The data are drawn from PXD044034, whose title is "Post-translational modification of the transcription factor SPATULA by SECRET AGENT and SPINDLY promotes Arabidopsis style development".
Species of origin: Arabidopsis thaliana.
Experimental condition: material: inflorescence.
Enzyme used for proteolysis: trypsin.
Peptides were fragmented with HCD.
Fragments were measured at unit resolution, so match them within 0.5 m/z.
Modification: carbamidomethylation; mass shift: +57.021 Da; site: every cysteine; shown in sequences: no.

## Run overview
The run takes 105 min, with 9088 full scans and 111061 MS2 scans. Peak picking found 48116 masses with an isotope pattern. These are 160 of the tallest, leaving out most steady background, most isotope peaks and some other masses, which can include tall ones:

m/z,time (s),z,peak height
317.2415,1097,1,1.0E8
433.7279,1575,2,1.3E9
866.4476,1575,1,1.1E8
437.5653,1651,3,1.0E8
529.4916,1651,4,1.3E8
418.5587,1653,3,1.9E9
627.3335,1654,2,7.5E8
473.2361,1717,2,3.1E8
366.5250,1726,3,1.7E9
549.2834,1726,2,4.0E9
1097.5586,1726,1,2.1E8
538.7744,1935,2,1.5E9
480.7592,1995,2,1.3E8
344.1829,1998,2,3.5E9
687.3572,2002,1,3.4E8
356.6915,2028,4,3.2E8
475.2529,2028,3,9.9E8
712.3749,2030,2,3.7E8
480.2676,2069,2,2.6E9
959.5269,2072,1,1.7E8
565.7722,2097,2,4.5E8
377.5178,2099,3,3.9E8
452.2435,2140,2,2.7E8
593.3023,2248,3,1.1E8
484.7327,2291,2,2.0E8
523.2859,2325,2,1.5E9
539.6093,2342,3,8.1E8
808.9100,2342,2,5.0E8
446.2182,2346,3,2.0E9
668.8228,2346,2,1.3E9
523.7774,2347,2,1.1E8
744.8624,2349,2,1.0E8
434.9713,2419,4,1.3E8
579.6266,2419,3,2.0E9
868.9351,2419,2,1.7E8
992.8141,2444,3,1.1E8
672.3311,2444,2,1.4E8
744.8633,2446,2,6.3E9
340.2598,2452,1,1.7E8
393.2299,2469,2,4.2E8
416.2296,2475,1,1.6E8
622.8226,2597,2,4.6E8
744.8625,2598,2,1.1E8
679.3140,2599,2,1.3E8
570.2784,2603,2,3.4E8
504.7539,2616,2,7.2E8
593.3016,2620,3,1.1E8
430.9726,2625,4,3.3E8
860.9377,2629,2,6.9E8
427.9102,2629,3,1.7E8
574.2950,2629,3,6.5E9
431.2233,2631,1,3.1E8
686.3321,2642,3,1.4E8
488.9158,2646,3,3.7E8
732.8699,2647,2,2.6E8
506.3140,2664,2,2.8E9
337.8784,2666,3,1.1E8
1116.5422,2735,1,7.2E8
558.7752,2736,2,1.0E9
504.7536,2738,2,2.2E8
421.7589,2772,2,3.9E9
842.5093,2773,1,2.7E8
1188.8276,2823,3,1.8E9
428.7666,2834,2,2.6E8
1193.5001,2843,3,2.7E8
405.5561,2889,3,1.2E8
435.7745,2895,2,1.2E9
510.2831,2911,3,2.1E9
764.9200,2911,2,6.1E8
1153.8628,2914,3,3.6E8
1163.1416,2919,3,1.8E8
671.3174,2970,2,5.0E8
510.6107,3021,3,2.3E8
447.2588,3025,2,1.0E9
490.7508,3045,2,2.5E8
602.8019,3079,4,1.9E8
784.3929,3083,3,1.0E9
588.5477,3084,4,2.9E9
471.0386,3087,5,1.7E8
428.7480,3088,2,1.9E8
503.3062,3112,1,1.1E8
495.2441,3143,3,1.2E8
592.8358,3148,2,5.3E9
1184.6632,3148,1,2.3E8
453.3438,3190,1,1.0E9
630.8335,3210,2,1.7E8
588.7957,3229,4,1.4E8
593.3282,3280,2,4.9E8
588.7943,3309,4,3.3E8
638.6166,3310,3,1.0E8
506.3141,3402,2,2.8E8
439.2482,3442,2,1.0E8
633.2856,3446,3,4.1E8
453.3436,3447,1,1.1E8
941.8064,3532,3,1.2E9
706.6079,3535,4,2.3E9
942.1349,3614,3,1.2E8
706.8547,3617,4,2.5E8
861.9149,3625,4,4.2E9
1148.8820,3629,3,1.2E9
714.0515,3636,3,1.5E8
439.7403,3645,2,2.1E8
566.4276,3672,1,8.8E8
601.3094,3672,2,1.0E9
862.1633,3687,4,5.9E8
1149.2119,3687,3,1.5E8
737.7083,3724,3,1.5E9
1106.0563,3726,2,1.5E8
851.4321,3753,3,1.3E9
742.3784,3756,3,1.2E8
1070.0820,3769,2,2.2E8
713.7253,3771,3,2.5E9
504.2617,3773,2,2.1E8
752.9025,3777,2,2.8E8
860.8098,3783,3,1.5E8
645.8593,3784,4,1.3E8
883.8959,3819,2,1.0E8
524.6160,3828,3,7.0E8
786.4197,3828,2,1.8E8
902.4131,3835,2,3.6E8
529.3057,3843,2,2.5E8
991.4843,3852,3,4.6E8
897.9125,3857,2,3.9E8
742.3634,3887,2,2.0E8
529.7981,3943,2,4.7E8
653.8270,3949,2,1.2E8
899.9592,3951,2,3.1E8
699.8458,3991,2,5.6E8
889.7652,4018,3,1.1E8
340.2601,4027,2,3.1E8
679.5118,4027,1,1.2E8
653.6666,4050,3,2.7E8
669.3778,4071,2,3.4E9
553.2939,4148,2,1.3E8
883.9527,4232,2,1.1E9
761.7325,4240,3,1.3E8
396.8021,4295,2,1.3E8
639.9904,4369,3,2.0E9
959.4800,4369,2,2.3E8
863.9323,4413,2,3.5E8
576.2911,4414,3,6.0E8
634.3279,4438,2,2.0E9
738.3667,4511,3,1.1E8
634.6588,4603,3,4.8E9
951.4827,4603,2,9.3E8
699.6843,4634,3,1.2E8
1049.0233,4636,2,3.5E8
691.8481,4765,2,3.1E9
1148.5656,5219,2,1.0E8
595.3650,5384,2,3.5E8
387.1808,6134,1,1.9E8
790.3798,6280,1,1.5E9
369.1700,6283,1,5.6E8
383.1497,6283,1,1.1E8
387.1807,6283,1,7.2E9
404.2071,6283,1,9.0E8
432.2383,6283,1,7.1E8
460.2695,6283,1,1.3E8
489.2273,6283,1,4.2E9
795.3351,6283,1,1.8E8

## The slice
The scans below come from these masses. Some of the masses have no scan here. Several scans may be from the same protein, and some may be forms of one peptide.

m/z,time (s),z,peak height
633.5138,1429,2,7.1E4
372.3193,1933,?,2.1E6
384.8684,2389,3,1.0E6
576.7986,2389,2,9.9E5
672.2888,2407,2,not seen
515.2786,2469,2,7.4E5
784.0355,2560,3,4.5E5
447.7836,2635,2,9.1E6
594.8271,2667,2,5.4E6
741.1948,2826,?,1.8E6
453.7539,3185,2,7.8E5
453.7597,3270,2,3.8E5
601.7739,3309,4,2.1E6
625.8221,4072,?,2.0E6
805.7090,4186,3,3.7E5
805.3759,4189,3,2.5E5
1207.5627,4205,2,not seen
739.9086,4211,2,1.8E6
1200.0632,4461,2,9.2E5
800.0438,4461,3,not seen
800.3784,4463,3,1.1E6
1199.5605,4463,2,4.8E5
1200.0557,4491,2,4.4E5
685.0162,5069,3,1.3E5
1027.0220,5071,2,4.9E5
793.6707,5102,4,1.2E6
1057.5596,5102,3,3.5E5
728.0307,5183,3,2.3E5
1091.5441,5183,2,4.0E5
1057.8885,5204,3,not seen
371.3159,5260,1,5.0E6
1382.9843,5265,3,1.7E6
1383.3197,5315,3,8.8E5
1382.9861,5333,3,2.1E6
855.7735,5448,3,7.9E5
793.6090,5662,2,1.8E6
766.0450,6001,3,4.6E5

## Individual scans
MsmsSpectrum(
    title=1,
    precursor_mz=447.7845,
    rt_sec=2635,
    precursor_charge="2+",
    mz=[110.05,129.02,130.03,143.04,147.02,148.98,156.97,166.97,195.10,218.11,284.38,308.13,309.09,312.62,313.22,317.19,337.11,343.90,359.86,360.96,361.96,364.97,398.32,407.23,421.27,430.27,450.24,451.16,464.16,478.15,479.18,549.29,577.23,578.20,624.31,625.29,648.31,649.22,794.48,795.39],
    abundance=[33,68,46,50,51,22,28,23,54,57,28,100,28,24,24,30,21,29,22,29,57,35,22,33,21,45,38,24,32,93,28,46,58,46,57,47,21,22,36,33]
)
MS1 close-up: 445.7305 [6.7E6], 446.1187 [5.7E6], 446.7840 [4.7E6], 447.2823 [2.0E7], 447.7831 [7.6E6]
Peak annotations: y1 +K (147.02), y2 +A (218.11), y3 +V (317.19), y4 +L (430.27), y5 2+ +H (284.38), y6 +G (624.31), y6 2+ (312.62), y8 +GL (794.48), b2 +VG (156.97), b5 +LGH (464.16), b6 +L (577.23), a2 (129.02), immonium H (110.05)
Interpretation: VGLGHLVAK isolated at M+1 (99%)

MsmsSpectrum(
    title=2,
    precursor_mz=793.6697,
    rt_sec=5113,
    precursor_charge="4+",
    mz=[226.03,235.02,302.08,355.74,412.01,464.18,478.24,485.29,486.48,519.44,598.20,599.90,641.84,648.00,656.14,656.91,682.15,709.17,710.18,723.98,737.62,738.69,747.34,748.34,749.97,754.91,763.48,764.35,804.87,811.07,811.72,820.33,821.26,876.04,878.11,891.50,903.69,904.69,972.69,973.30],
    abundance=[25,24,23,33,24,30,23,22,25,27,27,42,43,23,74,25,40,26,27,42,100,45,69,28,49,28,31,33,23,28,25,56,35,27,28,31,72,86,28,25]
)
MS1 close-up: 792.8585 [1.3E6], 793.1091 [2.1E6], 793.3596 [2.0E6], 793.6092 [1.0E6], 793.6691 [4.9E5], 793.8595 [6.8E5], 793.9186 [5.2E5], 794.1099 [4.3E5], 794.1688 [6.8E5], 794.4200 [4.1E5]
Peak annotations: y5 (519.44), y8 +SDV (820.33), y9 +A (891.50), y17 2+ (904.69), b5 (464.18), b8 +LVA (747.34), b13 2+ (682.15), b14 2+ +Y (763.48), b8 isotope (748.34), y8 isotope (821.26)
Interpretation: VGLGHLVAKNEDEYVQLSVDLASDVTALSK isolated at M+1 (80%); else other (20%)

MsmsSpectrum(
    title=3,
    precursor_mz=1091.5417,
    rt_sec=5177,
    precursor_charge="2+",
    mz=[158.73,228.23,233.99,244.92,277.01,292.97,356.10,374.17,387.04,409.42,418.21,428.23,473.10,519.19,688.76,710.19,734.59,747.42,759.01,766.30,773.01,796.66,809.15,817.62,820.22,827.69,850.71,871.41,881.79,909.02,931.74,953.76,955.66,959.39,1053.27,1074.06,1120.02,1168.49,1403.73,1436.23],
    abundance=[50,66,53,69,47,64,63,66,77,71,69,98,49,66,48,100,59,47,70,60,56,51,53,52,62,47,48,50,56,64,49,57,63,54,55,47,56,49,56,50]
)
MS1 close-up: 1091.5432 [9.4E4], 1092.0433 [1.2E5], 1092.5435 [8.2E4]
Peak annotations: y2 +SK (233.99), y4 +AL (418.21), y5 +T (519.19), y8 +SDV (820.22), y14 2+ (710.19), b2 +ED (244.92), b3 +E (374.17), b3-H2O (356.10)
Interpretation: EDEYVQLSVDLASDVTALSK (85%); else other (15%)

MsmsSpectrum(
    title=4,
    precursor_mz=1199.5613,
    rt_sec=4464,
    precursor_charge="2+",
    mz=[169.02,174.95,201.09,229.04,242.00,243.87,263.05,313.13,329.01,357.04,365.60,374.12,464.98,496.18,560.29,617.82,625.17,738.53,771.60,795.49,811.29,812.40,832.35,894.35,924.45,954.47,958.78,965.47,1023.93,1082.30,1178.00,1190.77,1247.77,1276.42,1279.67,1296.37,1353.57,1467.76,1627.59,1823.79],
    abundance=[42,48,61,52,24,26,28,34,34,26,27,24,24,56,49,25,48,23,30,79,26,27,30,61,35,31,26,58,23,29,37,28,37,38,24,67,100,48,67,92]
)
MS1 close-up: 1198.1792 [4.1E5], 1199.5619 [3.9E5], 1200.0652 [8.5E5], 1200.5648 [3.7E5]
Peak annotations: y1 +R (174.95), y4 +SAY (496.18), y5 +E (625.17), y7 +GL (795.49), y8 +V (894.35), y9 +A (965.47), y13 (1353.57), y14 +N (1467.76), y15 +C (1627.59), y17 +PV (1823.79), b2 +DL (229.04), y12-NH3 (1279.67), a2 (201.09), precursor-H2O 2+ (1190.77)
Interpretation: DLMAGSPVCNGPSFAVGLESAYR (99%)

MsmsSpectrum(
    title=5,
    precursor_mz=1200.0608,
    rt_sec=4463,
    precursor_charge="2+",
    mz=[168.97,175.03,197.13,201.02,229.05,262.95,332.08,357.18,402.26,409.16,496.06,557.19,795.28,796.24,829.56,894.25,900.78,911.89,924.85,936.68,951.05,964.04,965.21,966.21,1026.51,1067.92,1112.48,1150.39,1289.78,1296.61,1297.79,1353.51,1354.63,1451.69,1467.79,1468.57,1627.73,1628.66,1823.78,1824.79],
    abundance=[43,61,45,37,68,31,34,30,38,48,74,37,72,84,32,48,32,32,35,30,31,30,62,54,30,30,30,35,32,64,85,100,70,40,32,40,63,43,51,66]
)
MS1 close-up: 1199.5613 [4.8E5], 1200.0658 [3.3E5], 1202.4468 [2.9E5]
Peak annotations: y1 +R (175.03), y3 +AY (409.16), y4 +S (496.06), y7 +GLE (795.28), y8 +V (894.25), y10 +FA (1112.48), y12 +PS (1296.61), y13 +G (1353.51), y14 +N (1467.79), y15 +C (1627.73), y17 +PV (1823.78), b2 +DL (229.05), b6-H2O (557.19), a2 (201.02), a3 (332.08), y13 isotope (1354.63), y15 isotope (1628.66), y17 isotope (1824.79)
Interpretation: DLMAGSPVCNGPSFAVGLESAYR isolated at M+1 (85%); else DLMAGSPVCN[Deamidated]GPSFAVGLESAYR (10%)

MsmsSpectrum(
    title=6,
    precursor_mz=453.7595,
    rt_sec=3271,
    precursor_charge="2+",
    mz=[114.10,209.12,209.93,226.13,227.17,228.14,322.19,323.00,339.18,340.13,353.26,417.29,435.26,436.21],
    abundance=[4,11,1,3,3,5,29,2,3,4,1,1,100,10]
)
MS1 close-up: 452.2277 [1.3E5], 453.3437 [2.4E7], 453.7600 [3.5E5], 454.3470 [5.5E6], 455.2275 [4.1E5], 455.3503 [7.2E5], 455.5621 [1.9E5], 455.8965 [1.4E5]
Peak annotations: y2 +FR (322.19), y3 +L (435.26), y5 2+ +LE (339.18), y3-H2O (417.29), y3 isotope (436.21)
Interpretation: EVLELFR isolated at M+1 (90%)

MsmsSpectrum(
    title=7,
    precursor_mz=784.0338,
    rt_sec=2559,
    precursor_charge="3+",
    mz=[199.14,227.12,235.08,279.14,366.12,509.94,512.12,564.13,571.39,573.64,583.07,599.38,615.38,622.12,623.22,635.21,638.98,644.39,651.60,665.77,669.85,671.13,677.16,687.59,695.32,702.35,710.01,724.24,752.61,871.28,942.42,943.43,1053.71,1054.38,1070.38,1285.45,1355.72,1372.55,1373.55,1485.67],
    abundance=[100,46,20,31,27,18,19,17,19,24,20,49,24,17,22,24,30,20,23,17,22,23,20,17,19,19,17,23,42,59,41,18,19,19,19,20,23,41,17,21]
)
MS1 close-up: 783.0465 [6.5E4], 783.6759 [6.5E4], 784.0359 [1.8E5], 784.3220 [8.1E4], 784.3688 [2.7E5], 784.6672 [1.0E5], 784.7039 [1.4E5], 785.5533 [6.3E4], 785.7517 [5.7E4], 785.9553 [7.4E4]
Peak annotations: y4 (512.12), y5 +S (599.38), y8 +SGQ (871.28), y9 +A (942.42), y10 +Q (1070.38), y12 +SQ (1285.45), y13 +S (1372.55), y14 +L (1485.67), y19 3+ (665.77), b2 +LL (227.12), a2 (199.14), y9 isotope (943.43), y13 isotope (1373.55)
Interpretation: LLEGEDAHLSSQQASGQSYSSR (90%)

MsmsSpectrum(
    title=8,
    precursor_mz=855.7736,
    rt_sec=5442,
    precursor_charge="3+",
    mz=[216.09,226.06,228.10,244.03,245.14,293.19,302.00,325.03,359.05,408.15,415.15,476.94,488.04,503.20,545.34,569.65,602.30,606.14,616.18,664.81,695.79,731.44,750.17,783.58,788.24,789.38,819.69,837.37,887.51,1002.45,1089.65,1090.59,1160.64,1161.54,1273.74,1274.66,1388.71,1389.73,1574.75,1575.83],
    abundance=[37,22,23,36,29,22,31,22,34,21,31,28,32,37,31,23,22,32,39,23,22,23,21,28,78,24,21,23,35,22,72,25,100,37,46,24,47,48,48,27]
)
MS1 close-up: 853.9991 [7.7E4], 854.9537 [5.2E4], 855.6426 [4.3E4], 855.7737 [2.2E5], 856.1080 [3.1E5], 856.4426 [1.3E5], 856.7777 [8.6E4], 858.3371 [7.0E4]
Peak annotations: y4 (503.20), y5 +L (616.18), y8 +VTA (887.51), y9 +D (1002.45), y10 +S (1089.65), y10 2+ (545.34), y11 +A (1160.64), y12 +L (1273.74), y13 +D (1388.71), y15 +SV (1574.75), y17 3+ +QL (606.14), b2 +NE (244.03), b3 +D (359.05), b4 +E (488.04), b6 +YV (750.17), b2-H2O (226.06), a2 (216.09), y7 or y15 2+ (788.24), y10 isotope (1090.59), y12 isotope (1274.66), y13 isotope (1389.73), y15 isotope (1575.83)
Interpretation: NEDEYVQLSVDLASDVTALSKLR (99%)

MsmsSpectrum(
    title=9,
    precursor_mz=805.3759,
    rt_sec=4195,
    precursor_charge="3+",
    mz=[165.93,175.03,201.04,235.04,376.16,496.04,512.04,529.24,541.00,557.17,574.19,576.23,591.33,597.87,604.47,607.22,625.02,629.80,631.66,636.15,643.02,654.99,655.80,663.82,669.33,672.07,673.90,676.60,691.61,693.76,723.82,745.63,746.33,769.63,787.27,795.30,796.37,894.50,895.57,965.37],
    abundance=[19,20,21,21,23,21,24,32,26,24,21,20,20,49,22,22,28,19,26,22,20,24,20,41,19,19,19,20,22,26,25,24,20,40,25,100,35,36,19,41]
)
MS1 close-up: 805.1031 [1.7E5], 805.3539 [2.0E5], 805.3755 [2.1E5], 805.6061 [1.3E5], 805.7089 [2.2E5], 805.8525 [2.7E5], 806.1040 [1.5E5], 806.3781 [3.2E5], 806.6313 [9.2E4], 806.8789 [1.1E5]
Relative to scan 4, the neutral mass is about 16.00 Da heavier. The peaks in common include scan 4's y1, y4, y5, y7, y8 and y9.
Peak annotations: y1 +R (175.03), y4 +SAY (496.04), y5 +E (625.02), y7 +GL (795.30), y8 +V (894.50), y9 +A (965.37), b3 +DLM[Oxidation] (376.16), b8 (787.27), y5-H2O (607.22), a2 (201.04), b6 or y11-H2O 2+ (591.33), y7 isotope (796.37)
Interpretation: DLM[Oxidation]AGSPVCNGPSFAVGLESAYR (90%)

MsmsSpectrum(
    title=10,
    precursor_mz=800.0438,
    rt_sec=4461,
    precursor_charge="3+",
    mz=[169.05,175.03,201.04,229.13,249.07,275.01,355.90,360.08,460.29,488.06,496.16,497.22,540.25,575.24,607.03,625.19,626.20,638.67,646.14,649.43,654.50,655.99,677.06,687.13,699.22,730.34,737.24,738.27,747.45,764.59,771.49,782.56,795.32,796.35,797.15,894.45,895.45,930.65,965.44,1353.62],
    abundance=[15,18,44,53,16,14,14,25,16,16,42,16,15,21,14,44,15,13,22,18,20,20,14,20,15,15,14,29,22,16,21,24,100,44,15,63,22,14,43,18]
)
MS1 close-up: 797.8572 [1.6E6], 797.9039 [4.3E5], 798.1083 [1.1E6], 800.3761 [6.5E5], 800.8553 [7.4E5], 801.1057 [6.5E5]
The same neutral mass as scan 4, at another charge and at about the same time. Shared peaks include that scan's b2, y1, y4, y5, y7, y8, y9 and y13.
Peak annotations: y1 +R (175.03), y4 +SAY (496.16), y4 2+ (249.07), y5 +E (625.19), y6 +L (738.27), y7 +G (795.32), y8 +V (894.45), y9 +A (965.44), y13 (1353.62), b2 +DL (229.13), b3 +M (360.08), b5 +AG (488.06), b6 +S (575.24), a2 (201.04), y4 isotope (497.22), y5 isotope (626.20), y7 isotope (796.35), y8 isotope (895.45)
Interpretation: DLMAGSPVCNGPSFAVGLESAYR (99%)

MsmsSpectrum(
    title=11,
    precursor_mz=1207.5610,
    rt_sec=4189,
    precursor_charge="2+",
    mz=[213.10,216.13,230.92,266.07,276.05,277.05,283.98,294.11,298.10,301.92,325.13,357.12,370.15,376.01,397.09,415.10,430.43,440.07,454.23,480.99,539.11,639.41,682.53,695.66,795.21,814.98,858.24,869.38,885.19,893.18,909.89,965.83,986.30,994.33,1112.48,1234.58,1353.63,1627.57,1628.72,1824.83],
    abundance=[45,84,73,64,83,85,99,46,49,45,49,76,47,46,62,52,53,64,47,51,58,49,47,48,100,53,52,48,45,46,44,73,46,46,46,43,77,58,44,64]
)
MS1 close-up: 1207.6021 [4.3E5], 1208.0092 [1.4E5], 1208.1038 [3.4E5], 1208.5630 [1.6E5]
Compared with scan 10, this peptide measures about 16.00 Da heavier. Recurring here: that scan's y7 and y13. Shifted by that mass: that scan's b3 to 376.01.
Peak annotations: y7 (795.21), y10 +FAV (1112.48), y13 +GPS (1353.63), y15 +CN (1627.57), b3 +DLM[Oxidation] (376.01), y15 isotope (1628.72)
Interpretation: DLM[Oxidation]AGSPVCNGPSFAVGLESAYR (75%); else other (25%)

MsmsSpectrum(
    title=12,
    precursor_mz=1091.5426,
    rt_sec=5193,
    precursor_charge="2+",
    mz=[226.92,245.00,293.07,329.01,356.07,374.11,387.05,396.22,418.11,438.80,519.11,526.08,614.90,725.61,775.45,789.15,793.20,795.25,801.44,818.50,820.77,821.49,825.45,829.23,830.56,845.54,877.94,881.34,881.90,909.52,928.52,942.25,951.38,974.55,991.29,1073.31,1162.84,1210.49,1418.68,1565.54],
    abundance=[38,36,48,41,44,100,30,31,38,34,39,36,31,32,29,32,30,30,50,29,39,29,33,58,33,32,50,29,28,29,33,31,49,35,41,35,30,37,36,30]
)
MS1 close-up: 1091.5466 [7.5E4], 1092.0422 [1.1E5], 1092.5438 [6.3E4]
The same precursor as scan 3 and at about the same time. Recurring here: scan 3's b2, b3 and y4.
Peak annotations: y4 (418.11), y14 (1418.68), b2 +ED (245.00), b3 +E (374.11), b2-H2O (226.92), b3-H2O (356.07), y5 or b4-H2O (519.11)
Interpretation: EDEYVQLSVDLASDVTALSK (90%)

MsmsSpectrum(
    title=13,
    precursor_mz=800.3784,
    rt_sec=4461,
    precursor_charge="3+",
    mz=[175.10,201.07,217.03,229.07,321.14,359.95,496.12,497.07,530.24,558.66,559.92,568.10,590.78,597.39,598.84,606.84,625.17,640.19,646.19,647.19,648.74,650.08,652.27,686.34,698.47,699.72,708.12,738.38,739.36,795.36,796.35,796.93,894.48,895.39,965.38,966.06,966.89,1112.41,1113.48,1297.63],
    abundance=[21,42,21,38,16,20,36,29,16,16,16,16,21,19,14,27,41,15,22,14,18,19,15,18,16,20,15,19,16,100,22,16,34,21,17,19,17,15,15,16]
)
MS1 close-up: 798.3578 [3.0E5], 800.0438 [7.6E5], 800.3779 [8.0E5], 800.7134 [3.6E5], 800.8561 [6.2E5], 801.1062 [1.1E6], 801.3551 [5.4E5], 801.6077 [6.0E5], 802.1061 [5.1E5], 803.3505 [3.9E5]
Peak annotations: y1 +R (175.10), y4 +SAY (496.12), y5 +E (625.17), y6 +L (738.38), y7 +G (795.36), y8 +V (894.48), y9 +A (965.38), y12 2+ +PSF (648.74), b2 +DL (229.07), b3 +M (359.95), y2-NH3 (321.14), a2 (201.07), y10 or b22 2+ (1112.41), y7 isotope (796.35), y8 isotope (895.39)
Interpretation: DLMAGSPVCNGPSFAVGLESAYR isolated at M+1 (98%)

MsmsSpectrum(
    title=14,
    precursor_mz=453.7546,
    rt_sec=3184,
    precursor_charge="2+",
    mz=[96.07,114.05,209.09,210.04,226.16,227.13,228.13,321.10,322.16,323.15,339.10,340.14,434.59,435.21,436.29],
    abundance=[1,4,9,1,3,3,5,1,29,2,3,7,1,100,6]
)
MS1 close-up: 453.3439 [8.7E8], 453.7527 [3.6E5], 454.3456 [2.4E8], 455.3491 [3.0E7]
Peak annotations: y2 +FR (322.16), y3 +L (435.21), y5 2+ +LE (339.10), y3 isotope (436.29)
Interpretation: EVLELFR isolated at M+1 (55%); else other (45%)

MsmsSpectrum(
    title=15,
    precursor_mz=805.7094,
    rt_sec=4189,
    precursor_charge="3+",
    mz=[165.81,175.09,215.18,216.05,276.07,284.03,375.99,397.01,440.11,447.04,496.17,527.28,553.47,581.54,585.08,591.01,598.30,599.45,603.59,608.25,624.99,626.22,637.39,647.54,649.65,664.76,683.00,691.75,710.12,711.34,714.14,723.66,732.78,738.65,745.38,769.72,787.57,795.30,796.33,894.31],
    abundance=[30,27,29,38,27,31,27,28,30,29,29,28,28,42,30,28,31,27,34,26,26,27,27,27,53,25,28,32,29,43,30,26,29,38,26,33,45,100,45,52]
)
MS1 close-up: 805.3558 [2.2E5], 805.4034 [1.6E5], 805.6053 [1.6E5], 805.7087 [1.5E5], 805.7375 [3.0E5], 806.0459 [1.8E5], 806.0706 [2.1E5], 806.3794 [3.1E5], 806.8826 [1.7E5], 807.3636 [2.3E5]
Peak annotations: y1 +R (175.09), y4 +SAY (496.17), y5 +E (624.99), y7 +GL (795.30), y8 +V (894.31), b3 +DLM[Oxidation] (375.99), b4 +A (447.04), b6 +GS (591.01), b12 2+ or y5-NH3 (608.25), y7 isotope (796.33)
Interpretation: DLM[Oxidation]AGSPVCNGPSFAVGLESAYR isolated at M+1 (90%)

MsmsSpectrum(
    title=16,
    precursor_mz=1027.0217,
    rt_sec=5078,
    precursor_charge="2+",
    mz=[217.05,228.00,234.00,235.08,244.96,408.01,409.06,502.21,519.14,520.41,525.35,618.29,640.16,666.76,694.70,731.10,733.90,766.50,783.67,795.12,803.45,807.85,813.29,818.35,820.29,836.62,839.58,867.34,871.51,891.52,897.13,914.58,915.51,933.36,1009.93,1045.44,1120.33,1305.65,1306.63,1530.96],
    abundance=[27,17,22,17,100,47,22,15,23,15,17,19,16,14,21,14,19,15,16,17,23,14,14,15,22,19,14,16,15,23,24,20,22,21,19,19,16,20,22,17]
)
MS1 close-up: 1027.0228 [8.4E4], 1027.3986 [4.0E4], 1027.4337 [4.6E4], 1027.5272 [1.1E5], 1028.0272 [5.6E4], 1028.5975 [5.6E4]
Against scan 3, the neutral mass is about 129.04 Da lighter. Recurring here: scan 3's y2, y5 and y8. Moved by the same mass: scan 3's b3 to 244.96 (b2 here).
Peak annotations: y2 +SK (234.00), y5 +TAL (519.14), y6 +V (618.29), y8 +SD (820.29), y13 (1305.65), b2 +DE (244.96), b3 +Y (408.01), y5-NH3 (502.21), b6-NH3 (731.10), b7-NH3 (818.35), a2 or y2-NH3 (217.05)
Interpretation: DEYVQLSVDLASDVTALSK (99%)

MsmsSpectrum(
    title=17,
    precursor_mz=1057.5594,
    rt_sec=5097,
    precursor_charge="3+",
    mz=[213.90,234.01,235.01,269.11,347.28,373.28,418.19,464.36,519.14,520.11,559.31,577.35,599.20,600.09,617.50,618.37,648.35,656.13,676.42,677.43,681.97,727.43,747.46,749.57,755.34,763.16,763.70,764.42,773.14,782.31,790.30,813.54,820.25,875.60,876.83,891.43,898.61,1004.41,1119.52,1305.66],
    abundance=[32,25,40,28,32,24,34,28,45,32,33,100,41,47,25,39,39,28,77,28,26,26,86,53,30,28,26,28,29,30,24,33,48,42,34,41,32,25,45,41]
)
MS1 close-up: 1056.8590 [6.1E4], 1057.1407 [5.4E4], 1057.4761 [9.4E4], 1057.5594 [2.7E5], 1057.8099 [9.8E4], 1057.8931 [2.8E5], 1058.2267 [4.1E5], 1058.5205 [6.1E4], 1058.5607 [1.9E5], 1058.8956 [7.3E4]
Relative to scan 3, this peptide measures about 988.59 Da heavier. Recurring here: scan 3's y2, y4, y5 and y8.
Peak annotations: y2 +SK (234.01), y3 +L (347.28), y4 +A (418.19), y5 +T (519.14), y6 +V (618.37), y8 +SD (820.25), y9 +A (891.43), y10 +L (1004.41), y11 +D (1119.52), y13 +SV (1305.66), b5 (464.36), b6 +L (577.35), b7 +V (676.42), b8 +A (747.46), b9 +K (875.60), b12 2+ +NED (617.50), b13 2+ +E (681.97), b14 2+ +Y (763.70), b6-H2O (559.31), b7 isotope (677.43)
Interpretation: VGLGHLVAKNEDEYVQLSVDLASDVTALSK (99%)

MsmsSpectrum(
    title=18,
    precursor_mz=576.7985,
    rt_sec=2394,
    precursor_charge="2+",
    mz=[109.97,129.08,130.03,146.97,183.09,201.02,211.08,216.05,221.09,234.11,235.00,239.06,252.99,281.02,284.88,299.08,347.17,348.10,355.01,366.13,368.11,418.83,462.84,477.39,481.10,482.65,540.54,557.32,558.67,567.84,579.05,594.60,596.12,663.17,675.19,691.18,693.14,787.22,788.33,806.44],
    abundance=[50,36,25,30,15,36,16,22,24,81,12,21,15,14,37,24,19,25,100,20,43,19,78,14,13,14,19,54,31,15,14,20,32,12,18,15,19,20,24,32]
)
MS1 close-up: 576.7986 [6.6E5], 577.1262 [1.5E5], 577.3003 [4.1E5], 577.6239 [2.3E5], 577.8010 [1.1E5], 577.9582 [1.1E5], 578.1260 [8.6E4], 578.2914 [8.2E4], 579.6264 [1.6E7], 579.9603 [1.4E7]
Peak annotations: y1 +K (146.97), y2 +S (234.11), y3 +I (347.17), y5 +PL (557.32), y7 +DD (787.22), y8 2+ +H (462.84), b3 +EVH (366.13), b4 +D (481.10), b5 +D (596.12), b6 +P (693.14), b7 +L (806.44), y1-H2O (129.08), y2-H2O (216.05), b2-H2O (211.08), b3-H2O (348.10), b6-H2O (675.19), b7-H2O (788.33), a2 (201.02), precursor-H2O 2+ (567.84), immonium H (109.97)
Interpretation: EVHDDPLISK (99%)

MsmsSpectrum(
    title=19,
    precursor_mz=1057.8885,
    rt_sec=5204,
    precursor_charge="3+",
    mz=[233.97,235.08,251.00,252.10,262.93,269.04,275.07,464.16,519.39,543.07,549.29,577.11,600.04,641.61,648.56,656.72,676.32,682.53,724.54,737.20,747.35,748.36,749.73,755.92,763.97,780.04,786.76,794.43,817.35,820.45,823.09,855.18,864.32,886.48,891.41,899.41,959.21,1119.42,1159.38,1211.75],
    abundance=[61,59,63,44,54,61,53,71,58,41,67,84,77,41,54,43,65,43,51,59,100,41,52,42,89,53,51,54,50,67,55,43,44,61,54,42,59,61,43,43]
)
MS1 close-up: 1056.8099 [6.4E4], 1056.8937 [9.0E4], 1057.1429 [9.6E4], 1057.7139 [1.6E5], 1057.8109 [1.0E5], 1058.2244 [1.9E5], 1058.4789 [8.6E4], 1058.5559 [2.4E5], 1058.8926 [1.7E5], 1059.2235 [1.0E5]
Relative to scan 17, the neutral mass is about 0.99 Da heavier. Recurring here: that scan's b7, b8, b14 2+, y2, y5, y8, y9 and y11.
Peak annotations: y2 +SK (233.97), y5 +TAL (519.39), y8 +SDV (820.45), y9 +A (891.41), y11 +DL (1119.42), b5 (464.16), b6 +L (577.11), b7 +V (676.32), b8 +A (747.35), b13 2+ (682.53), b14 2+ +Y (763.97), b8 isotope (748.36)
Interpretation: VGLGHLVAKN[Deamidated]EDEYVQLSVDLASDVTALSK (75%); else other (25%)

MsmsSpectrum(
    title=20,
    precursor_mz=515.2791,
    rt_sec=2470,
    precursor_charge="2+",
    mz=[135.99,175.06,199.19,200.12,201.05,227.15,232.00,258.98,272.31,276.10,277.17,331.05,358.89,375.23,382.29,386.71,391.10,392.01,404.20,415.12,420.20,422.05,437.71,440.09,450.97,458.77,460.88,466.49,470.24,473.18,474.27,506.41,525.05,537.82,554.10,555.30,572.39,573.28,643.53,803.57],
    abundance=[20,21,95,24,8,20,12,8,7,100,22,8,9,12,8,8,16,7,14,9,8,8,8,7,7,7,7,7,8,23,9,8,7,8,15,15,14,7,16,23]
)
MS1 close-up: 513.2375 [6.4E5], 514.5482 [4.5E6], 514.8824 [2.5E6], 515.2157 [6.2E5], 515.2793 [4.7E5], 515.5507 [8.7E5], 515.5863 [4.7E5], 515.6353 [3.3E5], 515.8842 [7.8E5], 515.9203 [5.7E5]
Peak annotations: y1 +R (175.06), y4 +PNS (473.18), y5 +V (572.39), y6 +A (643.53), y7 +C (803.57), y8 2+ +L (458.77), b2 +IL (227.15), b4-H2O (440.09), a2 (199.19), precursor-H2O 2+ (506.41), y4 isotope (474.27), y5 isotope (573.28)
Interpretation: ILCAVPNSR (99%)

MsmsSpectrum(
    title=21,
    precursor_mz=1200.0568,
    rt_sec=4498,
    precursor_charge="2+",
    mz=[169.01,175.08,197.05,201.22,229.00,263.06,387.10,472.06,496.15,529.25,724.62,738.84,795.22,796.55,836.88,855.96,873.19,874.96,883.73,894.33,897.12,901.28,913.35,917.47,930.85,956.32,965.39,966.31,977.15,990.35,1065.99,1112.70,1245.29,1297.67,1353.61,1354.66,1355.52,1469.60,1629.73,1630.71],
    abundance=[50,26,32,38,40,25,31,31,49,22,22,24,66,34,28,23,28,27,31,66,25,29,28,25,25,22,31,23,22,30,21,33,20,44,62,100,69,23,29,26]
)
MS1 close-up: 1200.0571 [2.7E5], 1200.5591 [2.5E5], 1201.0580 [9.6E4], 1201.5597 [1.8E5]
Against scan 10, the neutral mass is about 0.99 Da heavier. Shared peaks include that scan's b2, y1, y4, y7, y8, y9 and y13.
Peak annotations: y1 +R (175.08), y4 +SAY (496.15), y7 +GLE (795.22), y8 +V (894.33), y9 +A (965.39), y13 (1353.61), y18 2+ (956.32), b2 +DL (229.00), a2 (201.22), b9-H2O or y17 2+ (913.35), y9 isotope (966.31)
Interpretation: DLMAGSPVCN[Deamidated]GPSFAVGLESAYR (65%); else other (35%)

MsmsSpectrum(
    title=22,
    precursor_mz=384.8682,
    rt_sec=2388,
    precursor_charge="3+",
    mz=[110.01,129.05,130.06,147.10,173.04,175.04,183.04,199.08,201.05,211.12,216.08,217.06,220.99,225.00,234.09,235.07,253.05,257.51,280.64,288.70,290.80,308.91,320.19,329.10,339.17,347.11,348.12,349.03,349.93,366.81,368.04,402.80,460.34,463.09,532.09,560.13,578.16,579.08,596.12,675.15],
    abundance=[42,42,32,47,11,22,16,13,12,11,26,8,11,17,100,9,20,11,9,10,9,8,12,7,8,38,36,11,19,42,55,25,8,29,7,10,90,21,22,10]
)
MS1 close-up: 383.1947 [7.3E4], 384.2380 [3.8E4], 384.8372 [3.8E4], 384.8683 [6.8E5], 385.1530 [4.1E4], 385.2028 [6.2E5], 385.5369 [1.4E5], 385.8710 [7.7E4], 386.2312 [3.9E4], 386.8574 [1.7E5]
Same neutral mass as scan 18, in a different charge state and at about the same time. Recurring here: that scan's b5, y1 and y2.
Peak annotations: y1 +K (147.10), y2 +S (234.09), y8 3+ (308.91), b5 (596.12), y1-H2O (129.05), y2-H2O (216.08), y3-H2O (329.10), b2-H2O (211.12), a2 (201.05), y3 or b6 2+ (347.11), y4 or b8 2+ (460.34), b4-H2O or y8 2+ (463.09), immonium H (110.01)
Interpretation: EVHDDPLISK (99%)

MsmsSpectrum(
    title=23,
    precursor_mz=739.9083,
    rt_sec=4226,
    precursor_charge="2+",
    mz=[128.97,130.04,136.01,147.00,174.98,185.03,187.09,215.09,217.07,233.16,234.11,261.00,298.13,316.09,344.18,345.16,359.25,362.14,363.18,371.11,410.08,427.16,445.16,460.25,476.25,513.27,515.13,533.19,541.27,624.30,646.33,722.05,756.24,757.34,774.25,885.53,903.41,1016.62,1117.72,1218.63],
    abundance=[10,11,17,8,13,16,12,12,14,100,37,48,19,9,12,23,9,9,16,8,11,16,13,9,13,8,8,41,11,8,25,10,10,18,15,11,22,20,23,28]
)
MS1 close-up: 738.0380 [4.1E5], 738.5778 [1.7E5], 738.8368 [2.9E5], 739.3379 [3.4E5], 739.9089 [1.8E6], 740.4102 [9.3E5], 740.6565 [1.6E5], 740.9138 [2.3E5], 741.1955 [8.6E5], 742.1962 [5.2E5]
Peak annotations: y1 +K (147.00), y3 +ES (363.18), y4 +L (476.25), y5 +G (533.19), y6 +L (646.33), y8 +EQ (903.41), y9 +L (1016.62), y10 +T (1117.72), y11 +T (1218.63), b2 +FL (261.00), b3 +T (362.14), y1-H2O (128.97), y1-NH3 (130.04), y2-NH3 (217.07), y7-NH3 (757.34), y8-H2O (885.53), b3-H2O (344.18), b4-H2O (445.16), a2 (233.16), y3-H2O or b3-NH3 (345.16)
Interpretation: FLTTLEQLGLESK (99%)

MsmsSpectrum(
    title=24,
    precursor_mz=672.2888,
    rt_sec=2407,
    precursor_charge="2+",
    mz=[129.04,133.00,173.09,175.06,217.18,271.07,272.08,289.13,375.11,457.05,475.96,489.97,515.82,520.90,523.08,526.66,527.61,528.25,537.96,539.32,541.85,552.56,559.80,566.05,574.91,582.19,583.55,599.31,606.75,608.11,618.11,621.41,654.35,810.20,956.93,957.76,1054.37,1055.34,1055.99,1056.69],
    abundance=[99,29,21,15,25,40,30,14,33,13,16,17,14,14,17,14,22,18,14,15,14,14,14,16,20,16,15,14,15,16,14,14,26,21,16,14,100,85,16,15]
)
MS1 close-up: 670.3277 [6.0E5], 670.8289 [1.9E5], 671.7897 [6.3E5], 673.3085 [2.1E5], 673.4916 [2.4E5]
Peak annotations: y1 +R (175.06), y3 +SI (375.11), y6 +CCD (810.20), y8 +PF (1054.37), y8 2+ (527.61), b2 +CK (289.13), a1 (133.00), b2-H2O or y2-NH3 (271.07)
Interpretation: CKPFCCDSIR isolated at M+1 (98%)

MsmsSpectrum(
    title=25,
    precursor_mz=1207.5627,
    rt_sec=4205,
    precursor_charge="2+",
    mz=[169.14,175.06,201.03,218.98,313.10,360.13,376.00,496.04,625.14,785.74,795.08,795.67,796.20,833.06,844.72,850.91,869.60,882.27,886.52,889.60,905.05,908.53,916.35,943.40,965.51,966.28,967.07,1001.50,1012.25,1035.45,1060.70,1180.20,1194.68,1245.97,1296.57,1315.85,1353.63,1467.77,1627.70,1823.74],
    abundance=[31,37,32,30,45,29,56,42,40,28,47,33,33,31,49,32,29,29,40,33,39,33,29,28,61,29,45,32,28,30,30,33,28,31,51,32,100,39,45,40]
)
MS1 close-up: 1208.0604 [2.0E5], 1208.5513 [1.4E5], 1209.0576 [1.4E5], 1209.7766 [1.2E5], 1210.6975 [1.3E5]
Same neutral mass as scan 9, at another charge and at about the same time. Recurring here: scan 9's b3, y1, y4, y5, y7 and y9.
Peak annotations: y1 +R (175.06), y4 +SAY (496.04), y5 +E (625.14), y7 +GL (795.08), y9 +AV (965.51), y12 +PSF (1296.57), y13 +G (1353.63), y14 +N (1467.77), y15 +C (1627.70), y17 +PV (1823.74), b3 +DLM[Oxidation] (376.00), a2 (201.03)
Interpretation: DLM[Oxidation]AGSPVCNGPSFAVGLESAYR (99%)

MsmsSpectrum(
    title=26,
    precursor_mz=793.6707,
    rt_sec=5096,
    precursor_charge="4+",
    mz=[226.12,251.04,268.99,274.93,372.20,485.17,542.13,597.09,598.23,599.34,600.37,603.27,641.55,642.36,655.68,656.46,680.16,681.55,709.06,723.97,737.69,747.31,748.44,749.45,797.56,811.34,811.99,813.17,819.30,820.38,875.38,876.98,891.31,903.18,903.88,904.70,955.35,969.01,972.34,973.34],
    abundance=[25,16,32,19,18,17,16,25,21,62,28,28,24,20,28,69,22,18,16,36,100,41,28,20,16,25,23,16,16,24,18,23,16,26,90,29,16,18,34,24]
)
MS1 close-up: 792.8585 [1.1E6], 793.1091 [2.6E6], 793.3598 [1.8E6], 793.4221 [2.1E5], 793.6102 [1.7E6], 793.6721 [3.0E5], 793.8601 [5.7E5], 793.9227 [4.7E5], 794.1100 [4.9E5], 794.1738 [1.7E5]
Peak annotations: y8 (820.38), y9 +A (891.31), b8 (747.31), b9 +K (875.38), b16 2+ (876.98)
Interpretation: VGLGHLVAKNEDEYVQLSVDLASDVTALSK isolated at M+1 (90%)

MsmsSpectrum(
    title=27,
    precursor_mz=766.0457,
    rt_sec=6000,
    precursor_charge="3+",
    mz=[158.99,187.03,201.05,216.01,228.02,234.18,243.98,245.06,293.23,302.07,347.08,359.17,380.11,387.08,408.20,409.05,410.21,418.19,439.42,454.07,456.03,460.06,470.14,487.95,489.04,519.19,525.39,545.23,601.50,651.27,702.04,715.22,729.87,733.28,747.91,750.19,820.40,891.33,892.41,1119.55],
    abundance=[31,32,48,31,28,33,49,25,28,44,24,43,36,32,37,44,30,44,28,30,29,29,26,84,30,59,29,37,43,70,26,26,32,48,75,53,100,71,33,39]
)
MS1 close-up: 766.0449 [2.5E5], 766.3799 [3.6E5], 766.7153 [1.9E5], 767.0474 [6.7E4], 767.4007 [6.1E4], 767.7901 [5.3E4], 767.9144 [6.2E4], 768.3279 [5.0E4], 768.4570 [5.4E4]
Against scan 12, the neutral mass is about 114.04 Da heavier. The peaks in common include scan 12's y4. Moved by the same mass: that scan's b2 to 359.17 (b3 here), b3 to 487.95 (b4 here).
Peak annotations: y2 +SK (234.18), y3 +L (347.08), y4 +A (418.19), y5 +T (519.19), y7 +DV (733.28), y8 +S (820.40), y9 +A (891.33), y11 +DL (1119.55), b2 +NE (243.98), b3 +D (359.17), b4 +E (487.95), b5 +Y (651.27), b6 +V (750.19), y7-H2O (715.22), b4-H2O (470.14), b13-H2O 2+ (729.87), a2 (216.01), a4 (460.06), b4 isotope (489.04), y9 isotope (892.41)
Interpretation: NEDEYVQLSVDLASDVTALSK (99%)

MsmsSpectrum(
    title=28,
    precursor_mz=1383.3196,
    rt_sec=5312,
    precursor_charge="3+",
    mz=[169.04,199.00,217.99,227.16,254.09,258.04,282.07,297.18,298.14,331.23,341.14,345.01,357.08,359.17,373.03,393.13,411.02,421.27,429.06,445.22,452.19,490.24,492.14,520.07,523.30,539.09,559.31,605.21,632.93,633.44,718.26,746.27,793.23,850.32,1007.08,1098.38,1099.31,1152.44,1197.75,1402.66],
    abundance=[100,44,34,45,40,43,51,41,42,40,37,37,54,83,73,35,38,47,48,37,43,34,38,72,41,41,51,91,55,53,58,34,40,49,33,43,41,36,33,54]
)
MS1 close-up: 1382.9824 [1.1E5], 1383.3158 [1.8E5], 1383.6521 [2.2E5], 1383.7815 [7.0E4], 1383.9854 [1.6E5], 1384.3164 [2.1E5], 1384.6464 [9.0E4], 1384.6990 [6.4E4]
Peak annotations: y2 +AK (217.99), y3 +L (331.23), y4 +N (445.22), y5 +N (559.31), y7 +SF (793.23), y8 +G (850.32), y10 +TF (1098.38), y11 +V (1197.75), b6 (746.27), a3 (298.14)
Interpretation: LPDCFLCYTPSPEAGPVCPTPALSNGFVTFGSFNNLAK isolated at M+2 (45%); else LPDCFLCYTPSPEAGPVCPTPALSN[Deamidated]GFVTFGSFNNLAK isolated at M+1 (45%)

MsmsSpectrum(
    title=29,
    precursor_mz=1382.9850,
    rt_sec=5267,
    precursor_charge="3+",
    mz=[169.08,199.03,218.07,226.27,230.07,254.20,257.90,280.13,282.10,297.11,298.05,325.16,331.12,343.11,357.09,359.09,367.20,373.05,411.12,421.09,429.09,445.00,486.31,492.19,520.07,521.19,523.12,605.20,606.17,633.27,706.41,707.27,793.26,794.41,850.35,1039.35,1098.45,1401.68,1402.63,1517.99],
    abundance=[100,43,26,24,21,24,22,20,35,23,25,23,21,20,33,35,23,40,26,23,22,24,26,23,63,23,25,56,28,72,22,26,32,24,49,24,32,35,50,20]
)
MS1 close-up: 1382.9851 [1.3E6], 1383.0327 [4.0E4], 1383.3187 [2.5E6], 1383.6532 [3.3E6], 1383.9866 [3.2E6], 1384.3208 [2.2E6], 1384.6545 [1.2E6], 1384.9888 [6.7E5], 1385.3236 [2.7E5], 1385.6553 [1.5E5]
Peak annotations: y2 +AK (218.07), y3 +L (331.12), y4 +N (445.00), y5 2+ +N (280.13), y6 +F (706.41), y7 +S (793.26), y8 +G (850.35), y10 +TF (1098.45), y13 +GFV (1401.68), b4 (486.31), b5 +F (633.27), a3 (298.05), a5 (605.20)
Interpretation: LPDCFLCYTPSPEAGPVCPTPALSN[Deamidated]GFVTFGSFNNLAK (50%); else LPDCFLCYTPSPEAGPVCPTPALSNGFVTFGSFNNLAK isolated at M+1 (25%); else other (25%)

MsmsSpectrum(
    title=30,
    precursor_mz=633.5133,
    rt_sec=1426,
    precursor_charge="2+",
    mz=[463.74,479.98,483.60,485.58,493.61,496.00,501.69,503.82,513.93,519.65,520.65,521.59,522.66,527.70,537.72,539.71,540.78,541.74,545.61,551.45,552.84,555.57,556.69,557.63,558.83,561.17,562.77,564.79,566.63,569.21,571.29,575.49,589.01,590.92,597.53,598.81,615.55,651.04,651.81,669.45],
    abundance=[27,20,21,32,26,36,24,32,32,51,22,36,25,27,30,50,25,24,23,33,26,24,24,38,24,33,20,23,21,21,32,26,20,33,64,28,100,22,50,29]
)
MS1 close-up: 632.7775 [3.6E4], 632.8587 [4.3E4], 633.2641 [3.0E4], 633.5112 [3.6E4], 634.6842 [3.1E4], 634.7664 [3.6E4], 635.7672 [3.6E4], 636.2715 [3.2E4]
Peak annotations: no ion series assigned
Interpretation: none found

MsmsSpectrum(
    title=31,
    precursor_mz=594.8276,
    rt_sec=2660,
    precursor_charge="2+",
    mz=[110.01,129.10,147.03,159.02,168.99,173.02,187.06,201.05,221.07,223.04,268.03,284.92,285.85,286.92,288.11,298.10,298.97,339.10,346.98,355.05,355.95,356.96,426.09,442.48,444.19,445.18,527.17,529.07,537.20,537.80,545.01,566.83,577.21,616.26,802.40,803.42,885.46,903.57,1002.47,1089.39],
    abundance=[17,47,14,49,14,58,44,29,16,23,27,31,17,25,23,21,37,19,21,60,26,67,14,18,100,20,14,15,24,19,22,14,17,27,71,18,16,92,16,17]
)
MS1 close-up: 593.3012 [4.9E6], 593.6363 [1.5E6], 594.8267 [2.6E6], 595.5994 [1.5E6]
Peak annotations: y1 +K (147.03), y6 (616.26), y8 +GE (802.40), y9 +T (903.57), y10 +V (1002.47), y11 +S (1089.39), b2 +VS (187.06), y1-H2O (129.10), y5-H2O (527.17), y9-H2O (885.46), b2-H2O (168.99), b3-H2O (268.03), b5-H2O (426.09), a2 (159.02), y4 or b5 (444.19), y8 isotope (803.42)
Interpretation: VSVTGEATPSLK (99%)

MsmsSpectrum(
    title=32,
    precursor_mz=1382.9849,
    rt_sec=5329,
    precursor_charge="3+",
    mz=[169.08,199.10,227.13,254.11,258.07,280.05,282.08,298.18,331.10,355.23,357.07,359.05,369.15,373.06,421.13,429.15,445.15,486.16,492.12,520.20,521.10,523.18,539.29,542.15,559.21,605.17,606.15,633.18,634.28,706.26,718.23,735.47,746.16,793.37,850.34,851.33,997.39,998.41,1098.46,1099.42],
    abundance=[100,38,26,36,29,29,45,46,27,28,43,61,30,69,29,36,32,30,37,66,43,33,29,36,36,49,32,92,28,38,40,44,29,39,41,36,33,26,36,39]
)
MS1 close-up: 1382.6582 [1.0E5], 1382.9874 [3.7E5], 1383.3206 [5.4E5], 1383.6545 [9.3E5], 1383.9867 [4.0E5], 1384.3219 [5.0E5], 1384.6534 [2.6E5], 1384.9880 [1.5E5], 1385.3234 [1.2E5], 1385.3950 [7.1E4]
Peak annotations: y3 +LAK (331.10), y4 +N (445.15), y5 +N (559.21), y5 2+ (280.05), y6 +F (706.26), y7 +S (793.37), y8 +G (850.34), y9 +F (997.39), y10 +T (1098.46), b4 (486.16), b5 +F (633.18), b6 +L (746.16), a3 (298.18), b5 isotope (634.28), y9 isotope (998.41)
Interpretation: LPDCFLCYTPSPEAGPVCPTPALSN[Deamidated]GFVTFGSFNNLAK (55%); else LPDCFLCYTPSPEAGPVCPTPALSNGFVTFGSFNNLAK isolated at M+1 (35%)

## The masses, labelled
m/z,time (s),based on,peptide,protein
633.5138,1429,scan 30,no label,-
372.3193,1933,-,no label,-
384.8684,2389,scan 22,EVHDDPLISK,SPY
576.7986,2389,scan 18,EVHDDPLISK,SPY
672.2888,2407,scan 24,CKPFCCDSIR isolated at M+1,SPY
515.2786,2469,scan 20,ILCAVPNSR,SPY
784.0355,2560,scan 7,LLEGEDAHLSSQQASGQSYSSR,"KRT16 of Homo sapiens (or a close relative), a contaminant"
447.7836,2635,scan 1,VGLGHLVAK isolated at M+1,SPY
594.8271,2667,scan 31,VSVTGEATPSLK,SPY
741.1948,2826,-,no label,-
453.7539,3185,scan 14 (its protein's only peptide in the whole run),EVLELFR isolated at M+1 (uncertain),"PCMP-H85, if the peptide is right (rests on one peptide)"
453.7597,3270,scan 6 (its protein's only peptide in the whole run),EVLELFR isolated at M+1,PCMP-H85 (rests on one peptide)
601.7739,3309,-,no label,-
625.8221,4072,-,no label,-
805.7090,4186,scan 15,DLM[Oxidation]AGSPVCNGPSFAVGLESAYR isolated at M+1,SPY
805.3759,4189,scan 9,DLM[Oxidation]AGSPVCNGPSFAVGLESAYR,SPY
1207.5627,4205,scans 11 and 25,DLM[Oxidation]AGSPVCNGPSFAVGLESAYR,SPY
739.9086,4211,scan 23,FLTTLEQLGLESK,SPY
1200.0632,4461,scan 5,DLMAGSPVCNGPSFAVGLESAYR isolated at M+1,SPY
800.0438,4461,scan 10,DLMAGSPVCNGPSFAVGLESAYR,SPY
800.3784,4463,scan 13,DLMAGSPVCNGPSFAVGLESAYR isolated at M+1,SPY
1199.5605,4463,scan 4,DLMAGSPVCNGPSFAVGLESAYR,SPY
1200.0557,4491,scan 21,DLMAGSPVCN[Deamidated]GPSFAVGLESAYR (uncertain),"SPY, if the peptide is right"
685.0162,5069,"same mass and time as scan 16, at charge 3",DEYVQLSVDLASDVTALSK,SPY
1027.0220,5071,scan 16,DEYVQLSVDLASDVTALSK,SPY
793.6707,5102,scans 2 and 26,VGLGHLVAKNEDEYVQLSVDLASDVTALSK isolated at M+1,SPY
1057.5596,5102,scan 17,VGLGHLVAKNEDEYVQLSVDLASDVTALSK,SPY
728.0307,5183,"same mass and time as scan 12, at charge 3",EDEYVQLSVDLASDVTALSK,SPY
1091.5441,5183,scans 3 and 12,EDEYVQLSVDLASDVTALSK,SPY
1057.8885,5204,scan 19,VGLGHLVAKN[Deamidated]EDEYVQLSVDLASDVTALSK (uncertain),"SPY, if the peptide is right"
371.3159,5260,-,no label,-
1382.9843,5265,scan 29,LPDCFLCYTPSPEAGPVCPTPALSN[Deamidated]GFVTFGSFNNLAK (only a guess),"SPY, if the peptide is right"
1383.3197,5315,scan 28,LPDCFLCYTPSPEAGPVCPTPALSNGFVTFGSFNNLAK isolated at M+2 (uncertain),SPY
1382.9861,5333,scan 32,LPDCFLCYTPSPEAGPVCPTPALSN[Deamidated]GFVTFGSFNNLAK (uncertain),SPY
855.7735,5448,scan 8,NEDEYVQLSVDLASDVTALSKLR,SPY
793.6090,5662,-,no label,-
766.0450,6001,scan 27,NEDEYVQLSVDLASDVTALSK,SPY

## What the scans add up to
- Scans 1, 3, 4, 5, 8, 9, 10, 12, 13, 15, 16, 17, 18, 20, 22, 23, 24, 25, 26, 27, 28, 31 and 32: 13 peptides of Probable UDP-N-acetylglucosamine--peptide N-acetylglucosaminyltransferase SPINDLY (SPY, Q96301). These scans cover residues 628-665, 677-685, 690-699, 702-714, 780-811, 816-838, 861-870 and 877-888 of its 914 residues. Scans 2, 11, 19, 21 and 29 may belong here too.